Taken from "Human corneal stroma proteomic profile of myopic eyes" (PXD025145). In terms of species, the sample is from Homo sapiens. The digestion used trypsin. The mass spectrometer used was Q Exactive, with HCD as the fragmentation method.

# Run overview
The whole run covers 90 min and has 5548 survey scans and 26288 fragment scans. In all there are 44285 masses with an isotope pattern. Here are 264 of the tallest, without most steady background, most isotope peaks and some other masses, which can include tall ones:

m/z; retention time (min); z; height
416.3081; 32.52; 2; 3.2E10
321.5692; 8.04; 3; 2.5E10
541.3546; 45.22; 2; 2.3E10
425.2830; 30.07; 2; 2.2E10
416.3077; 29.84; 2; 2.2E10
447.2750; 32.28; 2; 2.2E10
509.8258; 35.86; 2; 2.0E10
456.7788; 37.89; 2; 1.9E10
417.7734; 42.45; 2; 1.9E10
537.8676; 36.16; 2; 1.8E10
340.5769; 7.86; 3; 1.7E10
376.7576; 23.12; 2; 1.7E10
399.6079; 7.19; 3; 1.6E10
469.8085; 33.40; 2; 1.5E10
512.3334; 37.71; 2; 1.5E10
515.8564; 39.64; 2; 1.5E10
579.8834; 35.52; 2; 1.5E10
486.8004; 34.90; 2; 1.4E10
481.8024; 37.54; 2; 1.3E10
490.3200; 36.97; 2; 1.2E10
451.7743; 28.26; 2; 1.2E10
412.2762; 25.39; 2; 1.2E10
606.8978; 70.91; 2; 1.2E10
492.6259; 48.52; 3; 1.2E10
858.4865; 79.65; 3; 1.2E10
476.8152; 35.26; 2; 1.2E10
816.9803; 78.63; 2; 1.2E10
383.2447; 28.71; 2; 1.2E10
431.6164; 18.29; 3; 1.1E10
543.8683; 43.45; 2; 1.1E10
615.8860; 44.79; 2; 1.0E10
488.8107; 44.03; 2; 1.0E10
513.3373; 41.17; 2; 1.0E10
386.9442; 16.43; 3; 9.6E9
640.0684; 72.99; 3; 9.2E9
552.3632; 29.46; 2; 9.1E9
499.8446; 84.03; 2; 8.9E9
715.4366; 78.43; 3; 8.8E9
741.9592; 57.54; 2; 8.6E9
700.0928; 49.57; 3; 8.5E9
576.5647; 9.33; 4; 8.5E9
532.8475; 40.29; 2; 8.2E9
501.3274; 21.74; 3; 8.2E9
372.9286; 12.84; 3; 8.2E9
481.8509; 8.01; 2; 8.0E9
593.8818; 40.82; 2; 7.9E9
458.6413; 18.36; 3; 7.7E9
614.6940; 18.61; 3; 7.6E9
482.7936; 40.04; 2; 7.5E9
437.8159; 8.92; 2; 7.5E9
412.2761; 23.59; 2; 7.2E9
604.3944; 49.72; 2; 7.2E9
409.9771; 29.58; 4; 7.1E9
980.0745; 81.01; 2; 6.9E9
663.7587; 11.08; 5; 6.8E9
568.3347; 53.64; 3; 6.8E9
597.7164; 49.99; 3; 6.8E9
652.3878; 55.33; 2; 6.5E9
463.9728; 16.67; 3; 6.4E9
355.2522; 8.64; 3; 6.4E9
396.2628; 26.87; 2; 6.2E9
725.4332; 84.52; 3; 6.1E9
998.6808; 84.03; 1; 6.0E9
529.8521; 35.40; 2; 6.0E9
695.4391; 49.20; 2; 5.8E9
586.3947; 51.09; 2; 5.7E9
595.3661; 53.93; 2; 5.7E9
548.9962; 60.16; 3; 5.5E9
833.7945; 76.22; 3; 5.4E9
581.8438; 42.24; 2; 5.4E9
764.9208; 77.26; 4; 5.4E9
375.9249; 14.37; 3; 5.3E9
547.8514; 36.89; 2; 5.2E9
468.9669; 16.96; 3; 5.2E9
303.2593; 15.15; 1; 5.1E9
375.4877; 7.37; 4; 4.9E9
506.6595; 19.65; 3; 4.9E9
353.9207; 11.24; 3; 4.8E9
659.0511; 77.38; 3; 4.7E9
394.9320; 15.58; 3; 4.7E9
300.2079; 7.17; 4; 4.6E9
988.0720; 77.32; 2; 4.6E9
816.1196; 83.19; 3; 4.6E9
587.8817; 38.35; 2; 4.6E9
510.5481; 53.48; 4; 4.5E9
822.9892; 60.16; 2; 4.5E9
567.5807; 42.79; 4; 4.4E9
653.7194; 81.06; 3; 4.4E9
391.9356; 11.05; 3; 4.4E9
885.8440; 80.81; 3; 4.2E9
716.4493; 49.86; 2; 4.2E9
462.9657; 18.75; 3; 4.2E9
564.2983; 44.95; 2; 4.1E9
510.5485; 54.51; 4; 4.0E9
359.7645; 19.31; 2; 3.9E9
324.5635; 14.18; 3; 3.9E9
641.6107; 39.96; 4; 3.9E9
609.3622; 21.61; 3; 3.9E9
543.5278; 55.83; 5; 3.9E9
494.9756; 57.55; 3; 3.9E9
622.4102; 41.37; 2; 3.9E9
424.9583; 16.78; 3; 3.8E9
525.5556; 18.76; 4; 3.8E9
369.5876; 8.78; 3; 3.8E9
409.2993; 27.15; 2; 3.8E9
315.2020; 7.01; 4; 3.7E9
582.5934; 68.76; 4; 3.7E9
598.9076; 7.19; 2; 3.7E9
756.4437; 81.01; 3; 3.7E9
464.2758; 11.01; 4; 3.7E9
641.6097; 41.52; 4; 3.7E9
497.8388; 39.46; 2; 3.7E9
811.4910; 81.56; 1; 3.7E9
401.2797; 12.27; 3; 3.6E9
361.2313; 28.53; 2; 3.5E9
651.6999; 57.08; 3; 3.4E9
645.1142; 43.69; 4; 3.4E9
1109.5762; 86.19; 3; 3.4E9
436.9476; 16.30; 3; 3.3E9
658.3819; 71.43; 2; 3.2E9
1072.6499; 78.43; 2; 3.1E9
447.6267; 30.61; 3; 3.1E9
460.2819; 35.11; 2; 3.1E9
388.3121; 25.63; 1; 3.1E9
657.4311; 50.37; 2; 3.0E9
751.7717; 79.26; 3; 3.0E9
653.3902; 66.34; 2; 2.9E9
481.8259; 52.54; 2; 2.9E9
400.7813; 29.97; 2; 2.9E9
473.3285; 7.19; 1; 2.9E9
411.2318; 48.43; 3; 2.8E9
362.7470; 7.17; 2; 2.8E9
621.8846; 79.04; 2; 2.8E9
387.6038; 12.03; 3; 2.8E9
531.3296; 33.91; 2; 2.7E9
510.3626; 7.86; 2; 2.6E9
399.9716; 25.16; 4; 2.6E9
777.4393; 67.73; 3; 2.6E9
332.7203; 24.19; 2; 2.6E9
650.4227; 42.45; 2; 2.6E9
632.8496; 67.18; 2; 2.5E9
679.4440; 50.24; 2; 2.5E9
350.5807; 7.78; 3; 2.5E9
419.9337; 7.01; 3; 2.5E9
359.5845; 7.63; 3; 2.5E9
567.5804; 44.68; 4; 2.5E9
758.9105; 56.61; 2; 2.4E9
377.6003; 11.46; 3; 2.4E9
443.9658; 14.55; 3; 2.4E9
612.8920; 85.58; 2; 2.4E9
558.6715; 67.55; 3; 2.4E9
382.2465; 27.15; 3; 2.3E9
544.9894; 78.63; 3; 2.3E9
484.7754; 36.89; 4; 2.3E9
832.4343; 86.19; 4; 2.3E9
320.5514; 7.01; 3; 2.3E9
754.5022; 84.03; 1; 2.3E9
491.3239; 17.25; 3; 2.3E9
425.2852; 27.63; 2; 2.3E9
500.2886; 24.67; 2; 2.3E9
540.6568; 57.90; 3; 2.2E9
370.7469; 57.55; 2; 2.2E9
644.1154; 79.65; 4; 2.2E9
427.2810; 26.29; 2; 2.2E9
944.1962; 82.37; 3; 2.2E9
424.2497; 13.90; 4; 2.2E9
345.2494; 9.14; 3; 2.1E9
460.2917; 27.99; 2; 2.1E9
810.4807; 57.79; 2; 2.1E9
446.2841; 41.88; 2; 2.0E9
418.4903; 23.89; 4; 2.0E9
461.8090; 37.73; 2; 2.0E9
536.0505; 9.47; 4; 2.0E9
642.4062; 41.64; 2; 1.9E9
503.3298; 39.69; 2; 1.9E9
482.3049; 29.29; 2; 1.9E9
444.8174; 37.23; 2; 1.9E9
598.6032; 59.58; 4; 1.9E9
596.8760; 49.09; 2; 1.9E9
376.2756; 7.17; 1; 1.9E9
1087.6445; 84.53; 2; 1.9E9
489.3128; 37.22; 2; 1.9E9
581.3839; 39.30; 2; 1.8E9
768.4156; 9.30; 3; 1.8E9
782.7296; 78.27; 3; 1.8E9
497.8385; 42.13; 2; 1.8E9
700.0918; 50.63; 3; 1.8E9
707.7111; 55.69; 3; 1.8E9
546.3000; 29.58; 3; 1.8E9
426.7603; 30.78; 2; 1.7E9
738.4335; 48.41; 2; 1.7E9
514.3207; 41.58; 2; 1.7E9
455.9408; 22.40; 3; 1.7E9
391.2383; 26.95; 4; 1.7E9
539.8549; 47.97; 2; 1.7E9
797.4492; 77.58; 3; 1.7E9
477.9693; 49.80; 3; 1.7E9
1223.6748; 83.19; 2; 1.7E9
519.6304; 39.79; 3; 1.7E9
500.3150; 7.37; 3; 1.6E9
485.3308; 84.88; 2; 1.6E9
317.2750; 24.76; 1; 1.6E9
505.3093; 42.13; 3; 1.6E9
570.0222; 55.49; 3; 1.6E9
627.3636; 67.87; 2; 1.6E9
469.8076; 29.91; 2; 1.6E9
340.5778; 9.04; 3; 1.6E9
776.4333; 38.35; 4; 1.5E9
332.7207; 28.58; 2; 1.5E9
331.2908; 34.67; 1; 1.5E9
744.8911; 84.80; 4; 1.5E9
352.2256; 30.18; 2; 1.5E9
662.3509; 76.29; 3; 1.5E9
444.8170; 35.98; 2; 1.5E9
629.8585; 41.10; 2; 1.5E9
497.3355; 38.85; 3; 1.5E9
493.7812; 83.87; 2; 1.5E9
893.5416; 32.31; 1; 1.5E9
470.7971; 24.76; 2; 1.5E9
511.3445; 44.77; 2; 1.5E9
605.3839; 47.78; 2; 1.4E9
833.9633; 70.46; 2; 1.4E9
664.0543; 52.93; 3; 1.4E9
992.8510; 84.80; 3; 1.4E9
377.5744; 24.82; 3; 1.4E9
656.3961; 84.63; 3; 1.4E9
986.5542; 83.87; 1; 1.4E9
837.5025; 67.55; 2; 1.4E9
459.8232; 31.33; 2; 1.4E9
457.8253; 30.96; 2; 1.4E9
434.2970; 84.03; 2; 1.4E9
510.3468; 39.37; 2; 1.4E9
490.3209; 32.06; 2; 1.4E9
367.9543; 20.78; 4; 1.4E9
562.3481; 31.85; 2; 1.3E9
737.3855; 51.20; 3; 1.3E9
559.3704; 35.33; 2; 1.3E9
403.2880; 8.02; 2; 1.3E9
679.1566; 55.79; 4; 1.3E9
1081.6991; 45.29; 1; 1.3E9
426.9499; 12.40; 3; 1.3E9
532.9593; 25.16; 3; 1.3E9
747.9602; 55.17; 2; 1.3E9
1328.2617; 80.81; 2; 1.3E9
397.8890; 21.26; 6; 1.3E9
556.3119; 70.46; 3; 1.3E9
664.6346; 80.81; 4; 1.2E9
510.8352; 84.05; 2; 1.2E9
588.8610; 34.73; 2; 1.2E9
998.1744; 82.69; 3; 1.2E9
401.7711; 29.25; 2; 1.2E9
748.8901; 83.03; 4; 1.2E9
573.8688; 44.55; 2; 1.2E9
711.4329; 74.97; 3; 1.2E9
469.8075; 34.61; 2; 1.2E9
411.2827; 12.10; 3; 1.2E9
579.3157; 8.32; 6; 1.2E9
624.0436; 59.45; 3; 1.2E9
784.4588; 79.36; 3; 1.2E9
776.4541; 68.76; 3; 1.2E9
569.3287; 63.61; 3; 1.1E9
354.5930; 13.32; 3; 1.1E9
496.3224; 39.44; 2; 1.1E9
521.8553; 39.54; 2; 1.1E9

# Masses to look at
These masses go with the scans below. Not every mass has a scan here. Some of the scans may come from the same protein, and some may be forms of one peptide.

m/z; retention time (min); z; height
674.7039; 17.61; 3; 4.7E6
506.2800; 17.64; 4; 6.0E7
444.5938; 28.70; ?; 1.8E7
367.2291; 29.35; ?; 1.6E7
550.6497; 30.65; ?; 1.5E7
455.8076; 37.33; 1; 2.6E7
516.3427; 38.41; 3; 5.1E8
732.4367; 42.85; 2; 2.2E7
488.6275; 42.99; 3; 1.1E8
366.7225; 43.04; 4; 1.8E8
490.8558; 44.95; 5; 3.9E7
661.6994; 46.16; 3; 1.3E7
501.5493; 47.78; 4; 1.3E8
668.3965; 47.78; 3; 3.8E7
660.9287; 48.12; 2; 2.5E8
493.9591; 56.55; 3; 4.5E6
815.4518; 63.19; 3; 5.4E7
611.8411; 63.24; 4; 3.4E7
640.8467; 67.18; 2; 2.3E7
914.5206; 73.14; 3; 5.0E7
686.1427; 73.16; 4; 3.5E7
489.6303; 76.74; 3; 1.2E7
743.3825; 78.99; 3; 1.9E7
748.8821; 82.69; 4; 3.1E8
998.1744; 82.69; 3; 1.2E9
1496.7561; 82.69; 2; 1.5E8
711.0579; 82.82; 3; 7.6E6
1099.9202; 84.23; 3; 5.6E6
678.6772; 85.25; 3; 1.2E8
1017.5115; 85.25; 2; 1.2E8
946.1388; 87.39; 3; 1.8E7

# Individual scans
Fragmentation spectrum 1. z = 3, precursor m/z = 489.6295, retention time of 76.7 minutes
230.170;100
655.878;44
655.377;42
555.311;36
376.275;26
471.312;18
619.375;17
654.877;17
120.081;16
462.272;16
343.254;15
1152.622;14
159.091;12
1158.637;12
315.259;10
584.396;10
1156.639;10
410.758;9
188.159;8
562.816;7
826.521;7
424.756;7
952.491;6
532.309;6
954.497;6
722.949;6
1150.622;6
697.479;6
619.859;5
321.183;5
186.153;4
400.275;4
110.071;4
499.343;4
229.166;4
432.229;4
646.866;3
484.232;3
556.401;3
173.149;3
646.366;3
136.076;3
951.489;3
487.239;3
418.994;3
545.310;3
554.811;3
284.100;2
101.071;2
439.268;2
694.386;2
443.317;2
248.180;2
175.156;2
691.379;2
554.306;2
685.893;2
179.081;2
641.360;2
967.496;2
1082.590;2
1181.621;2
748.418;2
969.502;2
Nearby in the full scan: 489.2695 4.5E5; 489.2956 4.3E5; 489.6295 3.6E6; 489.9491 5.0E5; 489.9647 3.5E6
Best candidate: unassigned

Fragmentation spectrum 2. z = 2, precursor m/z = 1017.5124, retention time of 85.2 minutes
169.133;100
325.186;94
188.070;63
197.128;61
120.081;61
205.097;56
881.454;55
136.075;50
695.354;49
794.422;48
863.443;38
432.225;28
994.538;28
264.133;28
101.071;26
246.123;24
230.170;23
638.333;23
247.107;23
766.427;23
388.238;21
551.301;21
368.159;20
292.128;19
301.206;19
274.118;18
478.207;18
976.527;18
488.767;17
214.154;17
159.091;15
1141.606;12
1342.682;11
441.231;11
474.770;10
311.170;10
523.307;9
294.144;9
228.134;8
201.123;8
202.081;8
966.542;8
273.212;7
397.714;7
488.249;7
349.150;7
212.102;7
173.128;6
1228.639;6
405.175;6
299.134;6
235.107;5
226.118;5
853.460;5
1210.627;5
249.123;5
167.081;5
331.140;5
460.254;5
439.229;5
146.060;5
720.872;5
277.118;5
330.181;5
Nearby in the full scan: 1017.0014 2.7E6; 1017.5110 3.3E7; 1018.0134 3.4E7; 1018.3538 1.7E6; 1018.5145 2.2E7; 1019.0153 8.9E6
Best candidate: (+229.16)-ASYSGVSLFSNPVQYW
How sure: 99%
Protein: Decorin (DCN, P07585)
Fragment annotation:
imm Q	101.071
imm F	120.081
imm Y	136.075
imm W	159.091
PV-CO internal	169.133
SL-CO internal	173.128
PV internal	197.128
SL internal	201.123
SN internal	202.081
y1	205.097
NP internal	212.102
VQ internal	228.134
cleaved tag	230.170
FS internal	235.107
QY-CO internal	264.133
a1	273.212
QY internal	292.128
SNP internal	299.134
b1	301.206
NPV internal	311.170
PVQ internal	325.186
FSN-H2O internal	331.140
FSN internal	349.150
y2	368.159
b2	388.238
NPVQ internal	439.229
y3-H2O	478.207
PVQY internal	488.249
a3	523.307
b3	551.301
b4	638.333
b5	695.354
a6	766.427
b6	794.422
a7	853.460
b7-H2O	863.443
b7	881.454
a8	966.542
b8-H2O	976.527
b8	994.538
b9	1141.606
b10-H2O	1210.627
b10	1228.639
b11	1342.682

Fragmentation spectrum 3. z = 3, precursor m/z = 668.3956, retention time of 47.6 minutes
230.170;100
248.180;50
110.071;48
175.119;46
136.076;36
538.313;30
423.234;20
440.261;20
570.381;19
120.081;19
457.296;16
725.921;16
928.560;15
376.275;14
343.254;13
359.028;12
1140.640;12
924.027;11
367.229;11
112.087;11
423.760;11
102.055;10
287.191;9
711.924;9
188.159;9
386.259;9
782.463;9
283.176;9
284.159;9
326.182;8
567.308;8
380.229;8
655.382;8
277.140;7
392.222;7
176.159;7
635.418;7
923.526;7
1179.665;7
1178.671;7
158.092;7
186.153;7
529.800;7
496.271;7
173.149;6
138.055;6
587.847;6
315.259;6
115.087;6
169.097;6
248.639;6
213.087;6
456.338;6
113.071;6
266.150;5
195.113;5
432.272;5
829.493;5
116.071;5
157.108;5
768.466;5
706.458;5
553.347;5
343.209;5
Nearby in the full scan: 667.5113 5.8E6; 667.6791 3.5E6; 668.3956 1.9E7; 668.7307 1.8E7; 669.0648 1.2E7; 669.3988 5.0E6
Best candidate: (+229.16)-GVALHRPDVYLLPPAR
How sure: 99%
Protein: Immunoglobulin heavy constant mu (IGHM, P01871) (or a close relative)
Fragment annotation:
imm H	110.071
imm R-NH3	112.087
imm Y	136.076
y1-H2O	157.108
y1-NH3	158.092
PA internal	169.097
y1	175.119
PP internal	195.113
PD internal	213.087
cleaved tag	230.170
PPA internal	266.150
b1	287.191
y3-NH3	326.182
y3	343.209
b2	386.259
y4-NH3	423.234
b6-NH3++	423.760
b6++	432.272
y4	440.261
b3	457.296
b8-NH3++	529.800
b8++	538.313
y5	553.347
b4	570.381
b9++	587.847
b11++	725.921
b12++	782.463
y7	829.493
y8	928.560
y10	1140.640

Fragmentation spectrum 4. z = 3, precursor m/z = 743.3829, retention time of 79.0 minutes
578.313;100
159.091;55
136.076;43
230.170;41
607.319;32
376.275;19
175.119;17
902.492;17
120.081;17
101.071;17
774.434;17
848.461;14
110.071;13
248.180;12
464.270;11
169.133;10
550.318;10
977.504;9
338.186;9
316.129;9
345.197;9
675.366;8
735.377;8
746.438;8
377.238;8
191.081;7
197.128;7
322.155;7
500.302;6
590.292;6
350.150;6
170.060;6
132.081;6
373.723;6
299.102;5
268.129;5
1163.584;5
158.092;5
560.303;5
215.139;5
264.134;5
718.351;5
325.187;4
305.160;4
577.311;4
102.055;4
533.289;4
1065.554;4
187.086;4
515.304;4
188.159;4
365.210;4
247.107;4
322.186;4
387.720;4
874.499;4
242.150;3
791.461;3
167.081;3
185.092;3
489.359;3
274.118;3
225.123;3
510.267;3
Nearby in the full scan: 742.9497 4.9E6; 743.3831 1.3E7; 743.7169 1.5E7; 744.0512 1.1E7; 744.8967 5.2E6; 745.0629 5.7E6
Best candidate: (+229.16)-FSNPVQYWEIQPSTFR
How sure: 99%
Protein: Decorin (DCN, P07585)
Fragment annotation:
imm Q	101.071
imm E	102.055
imm F	120.081
imm Y	136.076
y1-NH3	158.092
imm W	159.091
PS-H2O internal	167.081
PV-CO internal	169.133
y1	175.119
PS internal	185.092
PV internal	197.128
cleaved tag	230.170
IQ internal	242.150
y2-NH3	305.160
WE internal	316.129
YW-CO internal	322.155
y2	322.186
PVQ internal	325.187
YW internal	350.150
b1	377.238
b2	464.270
y4	510.267
a3	550.318
b3-H2O	560.303
b3	578.313
y5-NH3	590.292
y5	607.319
b4	675.366
y6-NH3	718.351
y6	735.377
a5	746.438
b5	774.434
y7	848.461
a6	874.499
b6	902.492
y8	977.504
b7	1065.554
y9	1163.584

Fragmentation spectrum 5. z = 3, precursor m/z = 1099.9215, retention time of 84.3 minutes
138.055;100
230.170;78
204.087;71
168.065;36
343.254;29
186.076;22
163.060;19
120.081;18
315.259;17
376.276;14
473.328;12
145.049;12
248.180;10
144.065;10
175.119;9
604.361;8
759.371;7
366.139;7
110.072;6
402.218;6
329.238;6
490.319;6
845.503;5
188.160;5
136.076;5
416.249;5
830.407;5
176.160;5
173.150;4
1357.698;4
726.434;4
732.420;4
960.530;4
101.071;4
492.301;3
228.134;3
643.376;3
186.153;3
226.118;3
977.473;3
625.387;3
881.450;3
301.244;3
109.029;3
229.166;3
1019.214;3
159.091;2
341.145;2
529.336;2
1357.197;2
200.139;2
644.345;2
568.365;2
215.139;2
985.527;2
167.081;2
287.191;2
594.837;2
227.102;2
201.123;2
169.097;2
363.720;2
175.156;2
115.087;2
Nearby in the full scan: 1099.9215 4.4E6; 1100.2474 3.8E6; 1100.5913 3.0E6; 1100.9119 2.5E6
Best candidate: (+229.16)-GDLEN(+0.98)AFLNLVQC(+57.02)IQNK(+229.16)PLYFADR
How sure: 70%
Protein: Annexin A2 (ANXA2, P07355), if the peptide is right
Fragment annotation:
imm Q	101.071
imm F	120.081
imm Y	136.076
y1	175.119
cleaved tag	230.170
b1	287.191
b2	402.218
b4	644.345
b5	759.371
b6	830.407
y7	881.450
b7	977.473

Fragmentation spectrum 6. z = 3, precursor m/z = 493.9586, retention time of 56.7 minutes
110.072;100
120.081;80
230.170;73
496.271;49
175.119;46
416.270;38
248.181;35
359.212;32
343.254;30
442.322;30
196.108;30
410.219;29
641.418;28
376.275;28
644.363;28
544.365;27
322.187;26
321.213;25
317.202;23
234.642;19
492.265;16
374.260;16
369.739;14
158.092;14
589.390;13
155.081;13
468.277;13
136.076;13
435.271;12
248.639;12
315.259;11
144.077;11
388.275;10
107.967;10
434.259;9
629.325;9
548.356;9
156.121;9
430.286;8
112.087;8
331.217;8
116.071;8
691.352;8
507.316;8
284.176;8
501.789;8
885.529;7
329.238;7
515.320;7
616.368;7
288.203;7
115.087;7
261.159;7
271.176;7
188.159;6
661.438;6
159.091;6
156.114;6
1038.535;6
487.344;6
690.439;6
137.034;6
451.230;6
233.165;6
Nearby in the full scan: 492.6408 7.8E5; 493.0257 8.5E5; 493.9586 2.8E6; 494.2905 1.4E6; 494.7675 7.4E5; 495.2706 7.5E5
Best candidate: (+229.16)-EHVAH(+15.99)LLFLR
How sure: 75%
Protein: Alpha-1-acid glycoprotein 2 (ORM2, P19652), if the peptide is right
Fragment annotation:
imm H	110.072
imm R-NH3	112.087
imm F	120.081
y1-NH3	158.092
y1	175.119
cleaved tag	230.170
b2++	248.639
y2-NH3	271.176
y2	288.203
b1	359.212
b5++	410.219
y3	435.271
a2	468.277
b2	496.271
y4	548.356
y5	661.438
y7	885.529

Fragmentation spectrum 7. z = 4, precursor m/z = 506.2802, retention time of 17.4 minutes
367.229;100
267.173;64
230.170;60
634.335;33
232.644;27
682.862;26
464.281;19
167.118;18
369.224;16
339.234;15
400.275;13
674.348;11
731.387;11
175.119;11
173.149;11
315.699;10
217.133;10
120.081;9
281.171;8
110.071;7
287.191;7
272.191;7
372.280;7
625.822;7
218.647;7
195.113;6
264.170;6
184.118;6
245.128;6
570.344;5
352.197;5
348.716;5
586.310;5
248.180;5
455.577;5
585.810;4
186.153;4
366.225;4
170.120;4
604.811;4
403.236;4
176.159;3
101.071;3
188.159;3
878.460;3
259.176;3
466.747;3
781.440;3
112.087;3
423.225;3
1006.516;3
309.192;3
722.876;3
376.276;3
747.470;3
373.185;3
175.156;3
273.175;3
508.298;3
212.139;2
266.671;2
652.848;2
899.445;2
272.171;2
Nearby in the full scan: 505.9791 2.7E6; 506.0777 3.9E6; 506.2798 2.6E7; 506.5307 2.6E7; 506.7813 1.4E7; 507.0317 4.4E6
Best candidate: (+229.16)-HPPPPPFQNQQRPPR
How sure: 99%
Protein: Proline-rich protein 4 (PRR4, Q16378)
Fragment annotation:
imm Q	101.071
imm H	110.071
imm R-NH3	112.087
imm F	120.081
PP-CO internal	167.118
y1	175.119
b1++	184.118
PP internal	195.113
PF-CO internal	217.133
cleaved tag	230.170
b2++	232.644
PF internal	245.128
y2	272.171
b3++	281.171
a1	339.234
y3-NH3	352.197
b1	367.229
y3	369.224
PFQ internal	373.185
y10+++	423.225
y11+++	455.577
b2	464.281
y4-NH3	508.298
y9++	585.810
y9++ isotope	586.310
y10-NH3++	625.822
y10++	634.335
y11-NH3++	674.348
y11++	682.862
y12-NH3++	722.876
y12++	731.387
y6	781.440
y7-NH3	878.460
y8-NH3	1006.516

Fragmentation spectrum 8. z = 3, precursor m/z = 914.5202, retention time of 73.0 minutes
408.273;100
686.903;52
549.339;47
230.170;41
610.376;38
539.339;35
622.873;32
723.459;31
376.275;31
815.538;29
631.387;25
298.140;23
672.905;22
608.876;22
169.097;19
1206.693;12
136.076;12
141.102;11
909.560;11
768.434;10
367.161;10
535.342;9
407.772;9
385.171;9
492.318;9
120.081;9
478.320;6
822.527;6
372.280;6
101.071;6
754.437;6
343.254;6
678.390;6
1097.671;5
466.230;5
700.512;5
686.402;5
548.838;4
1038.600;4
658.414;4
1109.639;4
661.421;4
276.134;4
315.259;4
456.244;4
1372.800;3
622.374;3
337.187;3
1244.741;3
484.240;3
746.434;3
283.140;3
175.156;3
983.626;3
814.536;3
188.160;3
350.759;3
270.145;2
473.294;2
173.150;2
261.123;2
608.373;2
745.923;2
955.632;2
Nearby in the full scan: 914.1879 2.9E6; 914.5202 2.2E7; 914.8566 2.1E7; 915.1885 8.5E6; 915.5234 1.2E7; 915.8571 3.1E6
Best candidate: (+229.16)-LK(+229.16)DPANFQYPAESVLAYK(+229.16)
How sure: 99%
Protein: NAD(P)H dehydrogenase [quinone] 1 (NQO1, P15559)
Fragment annotation:
imm Q	101.071
imm F	120.081
imm Y	136.076
PA-CO internal	141.102
PA internal	169.097
cleaved tag	230.170
YP internal	261.123
FQ internal	276.134
PAN internal	283.140
PAE internal	298.140
a1	315.259
b1	343.254
b2++	350.759
y1	376.275
PAES internal	385.171
b3++	408.273
K(+229.16)D internal	473.294
PAESV internal	484.240
b5++	492.318
y2	539.339
b6++	549.339
y3	610.376
b7++	622.873
b8-NH3++	678.390
b8++	686.903
b2	700.512
y4	723.459
b9++	768.434
b3	815.538
y5	822.527
y6	909.560
a5	955.632
b5	983.626
y7	1038.600
b6	1097.671
y8	1109.639
y9	1206.693
b7	1244.741
b8	1372.800

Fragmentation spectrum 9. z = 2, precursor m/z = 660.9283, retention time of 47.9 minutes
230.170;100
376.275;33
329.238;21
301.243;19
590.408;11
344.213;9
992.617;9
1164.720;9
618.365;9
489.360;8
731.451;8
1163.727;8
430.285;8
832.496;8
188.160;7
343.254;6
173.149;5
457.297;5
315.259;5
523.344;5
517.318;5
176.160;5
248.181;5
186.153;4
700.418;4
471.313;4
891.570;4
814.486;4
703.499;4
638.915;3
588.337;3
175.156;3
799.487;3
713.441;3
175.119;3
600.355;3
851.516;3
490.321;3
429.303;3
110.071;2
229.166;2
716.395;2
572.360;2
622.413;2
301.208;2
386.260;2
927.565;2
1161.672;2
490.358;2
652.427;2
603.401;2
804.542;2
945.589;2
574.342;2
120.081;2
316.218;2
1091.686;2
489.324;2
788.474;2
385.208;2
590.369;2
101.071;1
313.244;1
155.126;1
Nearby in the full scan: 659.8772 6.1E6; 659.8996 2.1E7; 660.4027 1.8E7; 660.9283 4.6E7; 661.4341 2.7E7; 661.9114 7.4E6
Best candidate: (+229.16)-VTSTLTIK(+229.16)
How sure: 99%
Protein: Immunoglobulin heavy constant mu (IGHM, P01871) (or a close relative)
Fragment annotation:
cleaved tag	230.170
a1	301.243
b1	329.238
y1	376.275
b2	430.285
a3	489.324
y2	489.360
b3	517.318
a4	590.369
y3	590.408
b4-H2O	600.355
b4	618.365
y4	703.499
b5-H2O	713.441
b5	731.451
y5	804.542
b6-H2O	814.486
b6	832.496
y6	891.570
b7-H2O	927.565
b7	945.589
y7	992.617

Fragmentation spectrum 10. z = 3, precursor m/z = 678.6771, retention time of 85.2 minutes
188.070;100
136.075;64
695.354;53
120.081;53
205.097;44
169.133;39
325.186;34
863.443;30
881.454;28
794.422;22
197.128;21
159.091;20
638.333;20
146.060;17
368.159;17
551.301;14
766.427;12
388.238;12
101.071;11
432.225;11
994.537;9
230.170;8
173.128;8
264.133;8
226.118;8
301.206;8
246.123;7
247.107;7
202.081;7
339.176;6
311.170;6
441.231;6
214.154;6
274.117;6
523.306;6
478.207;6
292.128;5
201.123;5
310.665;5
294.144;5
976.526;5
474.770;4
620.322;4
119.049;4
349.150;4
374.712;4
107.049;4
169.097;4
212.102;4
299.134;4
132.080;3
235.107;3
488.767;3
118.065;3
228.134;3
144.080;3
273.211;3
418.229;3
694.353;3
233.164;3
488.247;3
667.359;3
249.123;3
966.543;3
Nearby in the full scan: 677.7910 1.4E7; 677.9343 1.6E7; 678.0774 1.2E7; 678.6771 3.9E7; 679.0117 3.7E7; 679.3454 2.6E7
Same neutral mass as scan 2, at another charge and at about the same time. Shared peaks include that scan's b3, b4, b5, b6, b7, b8, y1 and y2.
Best candidate: (+229.16)-ASYSGVSLFSNPVQYW
How sure: 99%
Protein: Decorin (DCN, P07585)
Fragment annotation:
imm Q	101.071
imm F	120.081
imm Y	136.075
imm W	159.091
PV-CO internal	169.133
SL-CO internal	173.128
PV internal	197.128
SL internal	201.123
SN internal	202.081
y1	205.097
NP internal	212.102
VQ internal	228.134
cleaved tag	230.170
FS internal	235.107
QY-CO internal	264.133
a1	273.211
QY internal	292.128
SNP internal	299.134
b1	301.206
NPV internal	311.170
PVQ internal	325.186
FSN internal	349.150
y2	368.159
b2	388.238
y3-H2O	478.207
PVQY internal	488.247
a3	523.306
b3	551.301
b4-H2O	620.322
b4	638.333
a5	667.359
b5	695.354
a6	766.427
b6	794.422
b7-H2O	863.443
b7	881.454
a8	966.543
b8-H2O	976.526
b8	994.537

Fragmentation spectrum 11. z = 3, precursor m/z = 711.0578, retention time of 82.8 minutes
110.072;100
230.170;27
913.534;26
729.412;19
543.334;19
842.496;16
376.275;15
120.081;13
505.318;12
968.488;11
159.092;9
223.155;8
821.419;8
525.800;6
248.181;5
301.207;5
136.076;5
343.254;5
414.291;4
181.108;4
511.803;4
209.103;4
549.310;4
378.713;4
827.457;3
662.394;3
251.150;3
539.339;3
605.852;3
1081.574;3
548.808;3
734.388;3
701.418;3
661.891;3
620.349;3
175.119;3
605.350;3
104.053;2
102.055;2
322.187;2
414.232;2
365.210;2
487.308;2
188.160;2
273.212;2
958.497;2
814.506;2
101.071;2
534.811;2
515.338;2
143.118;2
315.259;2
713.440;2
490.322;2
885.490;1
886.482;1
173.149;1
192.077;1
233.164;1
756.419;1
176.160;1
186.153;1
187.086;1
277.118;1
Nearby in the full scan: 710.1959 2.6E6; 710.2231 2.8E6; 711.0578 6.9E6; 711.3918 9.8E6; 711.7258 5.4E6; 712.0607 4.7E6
Best candidate: (+229.16)-ALEWLAHIFSNDEK(+229.16)
How sure: 99%
Protein: Immunoglobulin heavy variable 2-26 (IGHV2-26, A0A0B4J1V2)
Fragment annotation:
imm E	102.055
imm H	110.072
imm F	120.081
imm W	159.092
AH-CO internal	181.108
AH internal	209.103
HI-CO internal	223.155
cleaved tag	230.170
HI internal	251.150
a1	273.212
b1	301.207
LAH internal	322.187
y1	376.275
b2	414.291
y2-H2O	487.308
y2	505.318
a3	515.338
b7++	525.800
b3	543.334
y3	620.349
a4	701.418
b4	729.412
y4	734.388
b11++	756.419
a5	814.506
y5	821.419
b5	842.496
b6	913.534
y6	968.488
y7	1081.574

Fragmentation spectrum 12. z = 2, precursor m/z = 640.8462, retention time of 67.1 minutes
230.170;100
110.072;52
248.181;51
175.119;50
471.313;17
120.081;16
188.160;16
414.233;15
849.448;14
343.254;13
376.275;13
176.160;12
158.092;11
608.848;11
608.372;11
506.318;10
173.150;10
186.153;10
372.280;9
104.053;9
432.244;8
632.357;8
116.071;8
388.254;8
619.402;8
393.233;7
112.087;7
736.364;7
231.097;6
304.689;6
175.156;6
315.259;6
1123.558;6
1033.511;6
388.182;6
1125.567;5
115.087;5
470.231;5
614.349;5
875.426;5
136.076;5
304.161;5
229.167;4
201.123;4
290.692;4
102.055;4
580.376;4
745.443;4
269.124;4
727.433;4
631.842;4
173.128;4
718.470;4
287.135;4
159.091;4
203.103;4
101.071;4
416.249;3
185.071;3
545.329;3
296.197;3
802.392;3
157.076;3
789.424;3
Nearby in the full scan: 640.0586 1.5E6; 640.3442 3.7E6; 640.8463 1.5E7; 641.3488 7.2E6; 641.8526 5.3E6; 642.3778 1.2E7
Best candidate: (+229.16)-W(+15.99)ISIMTER
How sure: 90%
Protein: Annexin A2 (ANXA2, P07355) (or a close relative)
Fragment annotation:
imm E	102.055
imm M	104.053
imm R-NH3	112.087
y1-NH3	158.092
imm W	159.091
y1	175.119
cleaved tag	230.170
y2-NH3	287.135
y2	304.161
y3-NH3	388.182
b1	432.244
b2	545.329
b3-H2O	614.349
precursor-H2O++	631.842
b3	632.357
b4-H2O	727.433
y6	736.364
b4	745.443
y7	849.448

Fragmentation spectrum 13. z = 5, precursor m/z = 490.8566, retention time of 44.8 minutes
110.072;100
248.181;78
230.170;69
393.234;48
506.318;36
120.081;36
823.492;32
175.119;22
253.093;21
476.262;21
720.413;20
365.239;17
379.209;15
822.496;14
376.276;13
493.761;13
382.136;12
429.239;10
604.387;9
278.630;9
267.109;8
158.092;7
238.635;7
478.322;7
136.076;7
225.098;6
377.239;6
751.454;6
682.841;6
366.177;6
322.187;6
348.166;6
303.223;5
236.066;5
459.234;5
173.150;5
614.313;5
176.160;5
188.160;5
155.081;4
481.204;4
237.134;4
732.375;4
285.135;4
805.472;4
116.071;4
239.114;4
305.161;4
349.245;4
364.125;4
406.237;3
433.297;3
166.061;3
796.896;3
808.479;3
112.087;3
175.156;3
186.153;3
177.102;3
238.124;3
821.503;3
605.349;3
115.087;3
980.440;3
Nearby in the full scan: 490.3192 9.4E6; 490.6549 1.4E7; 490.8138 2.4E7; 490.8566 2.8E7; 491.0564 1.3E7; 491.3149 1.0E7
Best candidate: no confident match

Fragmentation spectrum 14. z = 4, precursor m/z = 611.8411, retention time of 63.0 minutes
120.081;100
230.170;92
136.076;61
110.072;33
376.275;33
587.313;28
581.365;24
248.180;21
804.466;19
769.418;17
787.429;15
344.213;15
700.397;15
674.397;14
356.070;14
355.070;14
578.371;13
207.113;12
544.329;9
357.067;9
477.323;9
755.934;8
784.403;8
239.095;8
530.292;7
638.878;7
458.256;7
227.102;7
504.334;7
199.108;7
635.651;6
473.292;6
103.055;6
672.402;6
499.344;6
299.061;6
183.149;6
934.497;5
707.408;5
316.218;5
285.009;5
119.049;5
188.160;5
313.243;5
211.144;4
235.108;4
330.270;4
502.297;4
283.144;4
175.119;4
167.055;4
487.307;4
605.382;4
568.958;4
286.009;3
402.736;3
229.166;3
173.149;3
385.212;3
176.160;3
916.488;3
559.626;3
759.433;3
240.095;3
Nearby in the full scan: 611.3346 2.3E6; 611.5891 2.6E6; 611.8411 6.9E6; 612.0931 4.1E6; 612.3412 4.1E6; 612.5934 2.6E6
Best candidate: (+229.16)-NWGLSFYADK(+229.16)PETTK(+229.16)
How sure: 99%
Protein: Alpha-1-acid glycoprotein 2 (ORM2, P19652)
Fragment annotation:
imm F	120.081
imm Y	136.076
PE-CO internal	199.108
SF-CO internal	207.113
PE internal	227.102
cleaved tag	230.170
SF internal	235.108
a1	316.218
b1	344.213
y1	376.275
y5++	402.736
DK(+229.16) internal	473.292
y2	477.323
a2	502.297
b2	530.292
ADK(+229.16) internal	544.329
y3	578.371
y6++	581.365
b3	587.313
y7++	638.878
a4	672.402
y8++	674.397
b4	700.397
y4	707.408
y9++	755.934
a5	759.433
b5-H2O	769.418
b5	787.429
y5	804.466
b6-H2O	916.488
b6	934.497

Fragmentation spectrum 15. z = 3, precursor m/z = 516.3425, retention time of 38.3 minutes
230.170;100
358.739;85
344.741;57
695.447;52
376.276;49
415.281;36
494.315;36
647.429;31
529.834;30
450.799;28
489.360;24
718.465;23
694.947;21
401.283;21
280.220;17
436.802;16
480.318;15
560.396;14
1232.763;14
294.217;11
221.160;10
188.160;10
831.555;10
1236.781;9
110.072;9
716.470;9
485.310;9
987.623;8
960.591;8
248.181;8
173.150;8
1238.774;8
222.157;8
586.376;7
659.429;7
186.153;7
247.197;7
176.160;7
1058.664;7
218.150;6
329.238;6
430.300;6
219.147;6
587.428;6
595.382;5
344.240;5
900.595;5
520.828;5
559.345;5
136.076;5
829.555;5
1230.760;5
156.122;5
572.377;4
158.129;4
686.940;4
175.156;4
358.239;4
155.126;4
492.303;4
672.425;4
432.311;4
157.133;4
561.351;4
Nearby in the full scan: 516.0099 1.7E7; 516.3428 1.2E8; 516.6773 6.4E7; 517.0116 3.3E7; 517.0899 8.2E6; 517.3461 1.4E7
Best candidate: (+229.16)-K(+229.16)ELASALK(+229.16)
How sure: 99%
Protein: Annexin A2 (ANXA2, P07355) (or a close relative)
Fragment annotation:
cleaved tag	230.170
b1++	294.217
b2++	358.739
y1	376.276
b3++	415.281
b4++	450.799
b5-H2O++	485.310
y2	489.360
b5++	494.315
b6-H2O++	520.828
b6++	529.834
y3	560.396
b7++	586.376
b1	587.428
y4	647.429
b2	716.470
y5	718.465
b3	829.555
y6	831.555
b4	900.595
y7	960.591
b5	987.623
b6	1058.664

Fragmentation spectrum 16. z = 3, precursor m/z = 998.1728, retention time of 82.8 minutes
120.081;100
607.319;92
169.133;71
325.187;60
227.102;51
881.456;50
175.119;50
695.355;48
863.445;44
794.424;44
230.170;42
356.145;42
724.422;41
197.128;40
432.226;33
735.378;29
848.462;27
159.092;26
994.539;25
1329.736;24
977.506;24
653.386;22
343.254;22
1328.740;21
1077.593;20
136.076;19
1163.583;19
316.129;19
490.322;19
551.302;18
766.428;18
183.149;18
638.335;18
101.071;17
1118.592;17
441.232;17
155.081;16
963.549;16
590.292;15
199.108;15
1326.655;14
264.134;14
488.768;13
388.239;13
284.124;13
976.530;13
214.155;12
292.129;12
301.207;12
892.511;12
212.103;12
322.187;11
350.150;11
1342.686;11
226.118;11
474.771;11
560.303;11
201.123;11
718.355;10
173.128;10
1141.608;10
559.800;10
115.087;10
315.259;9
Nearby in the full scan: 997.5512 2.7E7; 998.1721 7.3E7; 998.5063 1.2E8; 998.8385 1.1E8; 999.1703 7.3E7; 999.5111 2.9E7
Against scan 4, this peptide measures about 764.37 Da heavier. Recurring here: that scan's y1, y2, y5, y6, y7, y8 and y9. Shifted by that mass: that scan's b1 to 1141.608 (b9 here), b3 to 1342.686 (b11 here).
Best candidate: (+229.16)-ASYSGVSLFSNPVQYWEIQPSTFR
How sure: 99%
Protein: Decorin (DCN, P07585)
Fragment annotation:
imm Q	101.071
imm F	120.081
imm Y	136.076
imm W	159.092
PV-CO internal	169.133
SL-CO internal	173.128
y1	175.119
PV internal	197.128
SL internal	201.123
NP internal	212.103
QP internal	226.118
cleaved tag	230.170
QY-CO internal	264.134
QY internal	292.129
b1	301.207
WE internal	316.129
y2	322.187
PVQ internal	325.187
YW internal	350.150
b2	388.239
b3	551.302
y5-NH3	590.292
y5	607.319
b4	638.335
b5	695.355
y6-NH3	718.355
y6	735.378
a6	766.428
b6	794.424
y7	848.462
b7-H2O	863.445
b7	881.456
b8-H2O	976.530
y8	977.506
b8	994.539
b9	1141.608
y9	1163.583
y10	1326.655
b11	1342.686

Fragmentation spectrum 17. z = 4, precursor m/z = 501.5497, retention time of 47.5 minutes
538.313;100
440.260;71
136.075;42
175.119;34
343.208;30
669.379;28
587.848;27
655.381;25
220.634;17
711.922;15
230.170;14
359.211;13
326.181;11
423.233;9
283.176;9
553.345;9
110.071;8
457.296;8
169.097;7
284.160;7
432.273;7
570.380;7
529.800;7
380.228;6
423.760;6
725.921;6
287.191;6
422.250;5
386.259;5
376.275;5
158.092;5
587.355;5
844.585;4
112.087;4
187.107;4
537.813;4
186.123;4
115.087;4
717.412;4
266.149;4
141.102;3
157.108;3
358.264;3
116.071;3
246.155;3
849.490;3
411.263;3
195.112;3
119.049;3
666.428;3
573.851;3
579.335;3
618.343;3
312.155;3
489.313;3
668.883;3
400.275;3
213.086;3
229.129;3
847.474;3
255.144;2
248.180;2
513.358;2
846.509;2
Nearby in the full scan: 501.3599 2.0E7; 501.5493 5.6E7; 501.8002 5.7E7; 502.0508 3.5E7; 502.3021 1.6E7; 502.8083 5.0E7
The same neutral mass as scan 3, in a different charge state and at about the same time. Recurring here: that scan's b6++, b8++, b9++, b11++, y1, y3, y4 and y5.
Best candidate: (+229.16)-GVALHRPDVYLLPPAR
How sure: 99%
Protein: Immunoglobulin heavy constant mu (IGHM, P01871) (or a close relative)
Fragment annotation:
imm H	110.071
imm R-NH3	112.087
imm Y	136.075
PA-CO internal	141.102
y1-H2O	157.108
y1-NH3	158.092
PA internal	169.097
y1	175.119
PP internal	195.112
PD internal	213.086
y4++	220.634
y2-NH3	229.129
cleaved tag	230.170
y2	246.155
PPA internal	266.149
b1	287.191
PDV internal	312.155
y3-NH3	326.181
y3	343.208
a2	358.264
b8+++	359.211
b2	386.259
y4-H2O	422.250
y4-NH3	423.233
b6-NH3++	423.760
b6++	432.273
y4	440.260
b3	457.296
b8-NH3++	529.800
b8++	538.313
y5	553.345
b4	570.380
b9-NH3++	579.335
b9++	587.848
y6	666.428
b10++	669.379
b11++	725.921
b6-NH3	846.509

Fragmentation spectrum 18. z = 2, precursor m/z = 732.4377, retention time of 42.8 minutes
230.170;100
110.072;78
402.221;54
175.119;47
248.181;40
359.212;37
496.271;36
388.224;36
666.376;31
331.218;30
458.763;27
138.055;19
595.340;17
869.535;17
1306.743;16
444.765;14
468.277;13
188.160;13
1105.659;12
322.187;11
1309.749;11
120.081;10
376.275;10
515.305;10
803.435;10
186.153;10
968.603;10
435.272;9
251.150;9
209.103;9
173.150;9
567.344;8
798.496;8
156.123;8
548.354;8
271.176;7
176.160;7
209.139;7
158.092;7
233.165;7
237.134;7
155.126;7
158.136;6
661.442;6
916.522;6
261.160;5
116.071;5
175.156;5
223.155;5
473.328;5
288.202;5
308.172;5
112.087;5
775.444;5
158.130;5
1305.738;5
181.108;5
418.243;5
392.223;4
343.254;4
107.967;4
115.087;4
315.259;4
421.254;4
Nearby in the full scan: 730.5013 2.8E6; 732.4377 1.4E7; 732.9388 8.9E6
Best candidate: (+229.16)-EHVAHLLFLR
How sure: 99%
Protein: Alpha-1-acid glycoprotein 2 (ORM2, P19652)
Fragment annotation:
imm H	110.072
imm R-NH3	112.087
imm F	120.081
y1-NH3	158.092
y1	175.119
AH-CO internal	181.108
AH internal	209.103
HV-CO internal	209.139
HL-CO internal	223.155
cleaved tag	230.170
LF-CO internal	233.165
HV internal	237.134
HL internal	251.150
LF internal	261.160
y2-NH3	271.176
y2	288.202
HVA internal	308.172
AHL internal	322.187
b1	359.212
b5++	402.221
y3-NH3	418.243
VAHL internal	421.254
y3	435.272
b6++	458.763
a2	468.277
b2	496.271
b7++	515.305
y4	548.354
a3	567.344
b3	595.340
y5	661.442
b4	666.376
a5	775.444
y6	798.496
b5	803.435
y7	869.535
b6	916.522
y8	968.603
y9	1105.659

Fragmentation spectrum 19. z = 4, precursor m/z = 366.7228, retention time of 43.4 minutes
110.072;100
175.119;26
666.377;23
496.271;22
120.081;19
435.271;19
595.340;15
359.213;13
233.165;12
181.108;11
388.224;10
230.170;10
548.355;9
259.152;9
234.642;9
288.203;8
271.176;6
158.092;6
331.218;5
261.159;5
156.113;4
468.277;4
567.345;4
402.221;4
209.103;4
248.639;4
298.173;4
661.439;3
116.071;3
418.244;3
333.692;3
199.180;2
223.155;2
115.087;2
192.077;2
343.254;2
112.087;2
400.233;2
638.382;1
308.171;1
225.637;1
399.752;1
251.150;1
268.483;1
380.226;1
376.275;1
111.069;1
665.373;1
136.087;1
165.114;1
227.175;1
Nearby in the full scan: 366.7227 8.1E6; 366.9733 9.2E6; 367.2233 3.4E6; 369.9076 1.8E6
Same neutral mass as scan 18, in a different charge state. Shared peaks include scan 18's b3, b4, b5++, y1, y2, y3, y4 and y5.
Best candidate: (+229.16)-EHVAHLLFLR
How sure: 99%
Protein: Alpha-1-acid glycoprotein 2 (ORM2, P19652)
Fragment annotation:
imm H	110.072
imm R-NH3	112.087
imm F	120.081
y1-NH3	158.092
y1	175.119
AH-CO internal	181.108
LL-CO internal	199.180
AH internal	209.103
HL-CO internal	223.155
LL internal	227.175
cleaved tag	230.170
LF-CO internal	233.165
b2++	248.639
HL internal	251.150
LF internal	261.159
b5+++	268.483
y2-NH3	271.176
y2	288.203
b3++	298.173
HVA internal	308.171
b4++	333.692
b1	359.213
y6++	399.752
b5++	402.221
y3-NH3	418.244
y3	435.271
a2	468.277
b2	496.271
y4	548.355
a3	567.345
b3	595.340
a4	638.382
y5	661.439
b4	666.377

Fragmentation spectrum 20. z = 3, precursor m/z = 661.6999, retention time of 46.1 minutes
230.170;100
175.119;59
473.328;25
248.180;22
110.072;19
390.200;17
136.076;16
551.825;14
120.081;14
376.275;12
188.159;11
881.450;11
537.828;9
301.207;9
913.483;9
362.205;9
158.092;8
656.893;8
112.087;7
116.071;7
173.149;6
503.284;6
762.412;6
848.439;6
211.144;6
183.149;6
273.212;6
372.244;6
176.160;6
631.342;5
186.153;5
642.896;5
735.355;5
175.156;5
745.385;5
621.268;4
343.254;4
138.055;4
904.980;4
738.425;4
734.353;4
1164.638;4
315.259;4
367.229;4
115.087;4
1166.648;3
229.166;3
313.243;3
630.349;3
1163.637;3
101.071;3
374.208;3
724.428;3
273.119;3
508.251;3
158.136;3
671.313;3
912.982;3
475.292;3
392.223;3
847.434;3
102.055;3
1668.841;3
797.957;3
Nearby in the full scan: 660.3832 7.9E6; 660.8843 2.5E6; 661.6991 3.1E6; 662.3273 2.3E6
Best candidate: (+229.16)-C(+57.02)IQNK(+229.16)PLYFADR
How sure: 99%
Protein: Annexin A2 (ANXA2, P07355)
Fragment annotation:
imm Q	101.071
imm R-NH3	112.087
imm F	120.081
imm Y	136.076
y1-NH3	158.092
y1	175.119
cleaved tag	230.170
y2-NH3	273.119
a1	362.205
PLY internal	374.208
b1	390.200
a2	475.292
b2	503.284
y4	508.251
b5++	551.825
b3	631.342
b7++	656.893
y5	671.313
b8++	738.425
b4	745.385
y7	881.450

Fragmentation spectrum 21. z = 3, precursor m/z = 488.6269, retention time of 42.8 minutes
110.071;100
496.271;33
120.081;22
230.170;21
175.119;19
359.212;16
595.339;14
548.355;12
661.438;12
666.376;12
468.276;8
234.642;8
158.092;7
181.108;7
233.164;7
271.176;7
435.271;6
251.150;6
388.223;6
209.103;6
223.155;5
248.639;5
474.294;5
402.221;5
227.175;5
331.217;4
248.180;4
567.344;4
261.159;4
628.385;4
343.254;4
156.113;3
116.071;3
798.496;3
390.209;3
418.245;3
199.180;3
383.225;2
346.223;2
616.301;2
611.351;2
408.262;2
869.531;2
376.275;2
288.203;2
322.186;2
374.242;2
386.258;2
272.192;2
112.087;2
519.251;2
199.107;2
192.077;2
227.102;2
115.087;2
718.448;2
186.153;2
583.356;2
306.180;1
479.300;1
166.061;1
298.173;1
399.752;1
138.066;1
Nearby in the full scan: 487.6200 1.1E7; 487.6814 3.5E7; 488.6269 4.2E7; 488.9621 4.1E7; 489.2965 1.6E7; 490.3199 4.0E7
The same neutral mass as scan 18, in a different charge state and at about the same time. Recurring here: scan 18's b5++, y1, y2, y3, y4, y5, y6 and y7.
Best candidate: (+229.16)-EHVAHLLFLR
How sure: 99%
Protein: Alpha-1-acid glycoprotein 2 (ORM2, P19652)
Fragment annotation:
imm H	110.071
imm R-NH3	112.087
imm F	120.081
y1-NH3	158.092
y1	175.119
AH-CO internal	181.108
LL-CO internal	199.180
AH internal	209.103
HL-CO internal	223.155
LL internal	227.175
cleaved tag	230.170
LF-CO internal	233.164
b2++	248.639
HL internal	251.150
LF internal	261.159
y2-NH3	271.176
y2	288.203
b3++	298.173
AHL internal	322.186
b1	359.212
LLF internal	374.242
y6++	399.752
b5++	402.221
y3-NH3	418.245
y3	435.271
a2	468.276
b2	496.271
y4	548.355
a3	567.344
b3	595.339
y5	661.438
b4	666.376
y6	798.496
y7	869.531

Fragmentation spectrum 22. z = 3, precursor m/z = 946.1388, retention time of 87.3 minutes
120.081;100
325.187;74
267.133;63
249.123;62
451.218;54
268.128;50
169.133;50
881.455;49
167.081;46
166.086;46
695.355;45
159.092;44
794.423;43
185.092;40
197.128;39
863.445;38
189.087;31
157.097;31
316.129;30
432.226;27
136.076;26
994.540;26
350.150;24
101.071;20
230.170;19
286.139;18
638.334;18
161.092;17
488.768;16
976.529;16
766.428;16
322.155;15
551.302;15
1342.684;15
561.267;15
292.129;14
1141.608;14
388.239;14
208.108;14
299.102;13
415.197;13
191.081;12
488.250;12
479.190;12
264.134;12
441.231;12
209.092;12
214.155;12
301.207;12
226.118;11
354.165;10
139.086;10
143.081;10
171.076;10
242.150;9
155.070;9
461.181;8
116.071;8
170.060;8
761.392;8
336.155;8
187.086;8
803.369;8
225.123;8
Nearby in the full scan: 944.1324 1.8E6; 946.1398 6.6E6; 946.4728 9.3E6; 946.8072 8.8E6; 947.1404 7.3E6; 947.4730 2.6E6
Relative to scan 16, this peptide measures about 156.10 Da lighter. Recurring here: that scan's b3, b4, b5, b6, b7, b8, b9 and b11. Moved by the same mass: that scan's y2 to 166.086 (y1 here), y5 to 451.218 (y4 here).
Best candidate: (+229.16)-ASYSGVSLFSNPVQYWEIQPSTF
How sure: 99%
Protein: Decorin (DCN, P07585)
Fragment annotation:
imm Q	101.071
imm F	120.081
imm Y	136.076
GV internal	157.097
imm W	159.092
ST-CO internal	161.092
y1	166.086
PS-H2O internal	167.081
PV-CO internal	169.133
ST-H2O internal	171.076
PS internal	185.092
ST internal	189.087
PV internal	197.128
IQ-CO internal	214.155
QP internal	226.118
cleaved tag	230.170
IQ internal	242.150
y2-H2O	249.123
QY-CO internal	264.134
y2	267.133
PST-H2O internal	268.128
PST internal	286.139
QY internal	292.129
b1	301.207
WE internal	316.129
YW-CO internal	322.155
PVQ internal	325.187
y3-H2O	336.155
YW internal	350.150
y3	354.165
b2	388.239
y4	451.218
YWE-H2O internal	461.181
YWE internal	479.190
PVQY internal	488.250
b3	551.302
y5-H2O	561.267
b4	638.334
b5	695.355
a6	766.428
b6	794.423
PVQYWE internal	803.369
b7-H2O	863.445
b7	881.455
b8-H2O	976.529
b8	994.540
b9	1141.608
b11	1342.684

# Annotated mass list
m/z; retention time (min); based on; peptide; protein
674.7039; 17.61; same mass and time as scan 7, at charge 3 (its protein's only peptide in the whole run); (+229.16)-HPPPPPFQNQQRPPR; PRR4 (rests on one peptide)
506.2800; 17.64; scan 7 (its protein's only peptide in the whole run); (+229.16)-HPPPPPFQNQQRPPR; PRR4 (rests on one peptide)
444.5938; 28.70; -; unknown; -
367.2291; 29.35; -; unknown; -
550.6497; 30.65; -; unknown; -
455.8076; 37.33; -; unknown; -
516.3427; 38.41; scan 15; (+229.16)-K(+229.16)ELASALK(+229.16); ANXA2 (or a close relative)
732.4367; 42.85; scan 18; (+229.16)-EHVAHLLFLR; ORM2
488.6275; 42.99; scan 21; (+229.16)-EHVAHLLFLR; ORM2
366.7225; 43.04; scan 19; (+229.16)-EHVAHLLFLR; ORM2
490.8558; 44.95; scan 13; unknown; -
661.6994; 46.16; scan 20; (+229.16)-C(+57.02)IQNK(+229.16)PLYFADR; ANXA2
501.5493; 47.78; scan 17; (+229.16)-GVALHRPDVYLLPPAR; IGHM (or a close relative)
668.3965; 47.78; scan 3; (+229.16)-GVALHRPDVYLLPPAR; IGHM (or a close relative)
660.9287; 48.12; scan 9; (+229.16)-VTSTLTIK(+229.16); IGHM (or a close relative)
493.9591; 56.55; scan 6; (+229.16)-EHVAH(+15.99)LLFLR (uncertain); ORM2, if the peptide is right
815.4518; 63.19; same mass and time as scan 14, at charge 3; (+229.16)-NWGLSFYADK(+229.16)PETTK(+229.16); ORM2
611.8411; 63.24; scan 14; (+229.16)-NWGLSFYADK(+229.16)PETTK(+229.16); ORM2
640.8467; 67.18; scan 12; (+229.16)-W(+15.99)ISIMTER; ANXA2 (or a close relative)
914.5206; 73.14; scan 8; (+229.16)-LK(+229.16)DPANFQYPAESVLAYK(+229.16); NQO1
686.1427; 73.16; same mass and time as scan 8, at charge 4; (+229.16)-LK(+229.16)DPANFQYPAESVLAYK(+229.16); NQO1
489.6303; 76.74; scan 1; unknown; -
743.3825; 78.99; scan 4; (+229.16)-FSNPVQYWEIQPSTFR; DCN
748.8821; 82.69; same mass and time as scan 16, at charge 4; (+229.16)-ASYSGVSLFSNPVQYWEIQPSTFR; DCN
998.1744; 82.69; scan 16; (+229.16)-ASYSGVSLFSNPVQYWEIQPSTFR; DCN
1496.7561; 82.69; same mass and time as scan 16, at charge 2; (+229.16)-ASYSGVSLFSNPVQYWEIQPSTFR; DCN
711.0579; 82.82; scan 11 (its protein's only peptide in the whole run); (+229.16)-ALEWLAHIFSNDEK(+229.16); IGHV2-26 (rests on one peptide)
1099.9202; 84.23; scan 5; (+229.16)-GDLEN(+0.98)AFLNLVQC(+57.02)IQNK(+229.16)PLYFADR (uncertain); ANXA2, if the peptide is right
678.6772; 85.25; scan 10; (+229.16)-ASYSGVSLFSNPVQYW; DCN
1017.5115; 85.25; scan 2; (+229.16)-ASYSGVSLFSNPVQYW; DCN
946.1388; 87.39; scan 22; (+229.16)-ASYSGVSLFSNPVQYWEIQPSTF; DCN

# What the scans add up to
- Scans 2, 4, 10, 16 and 22: 4 peptides of Decorin (DCN, P07585). These scans cover residues 322-345 of its 359 residues.
- Scans 3, 9 and 17: 2 peptides of Immunoglobulin heavy constant mu (IGHM, P01871). These scans cover residues 178-185 and 323-338 of its 474 residues. Each could also come from a close relative.
- Scans 12, 15 and 20: 3 peptides of Annexin A2 (ANXA2, P07355). These scans cover residues 81-88, 213-220 and 262-273 of its 339 residues. 2 of the peptides could also come from a close relative. Scan 5 may belong here too.
- Scans 14, 18, 19 and 21: 2 peptides of Alpha-1-acid glycoprotein 2 (ORM2, P19652). These scans cover residues 114-123 and 139-153 of its 201 residues. Scan 6 may belong here too.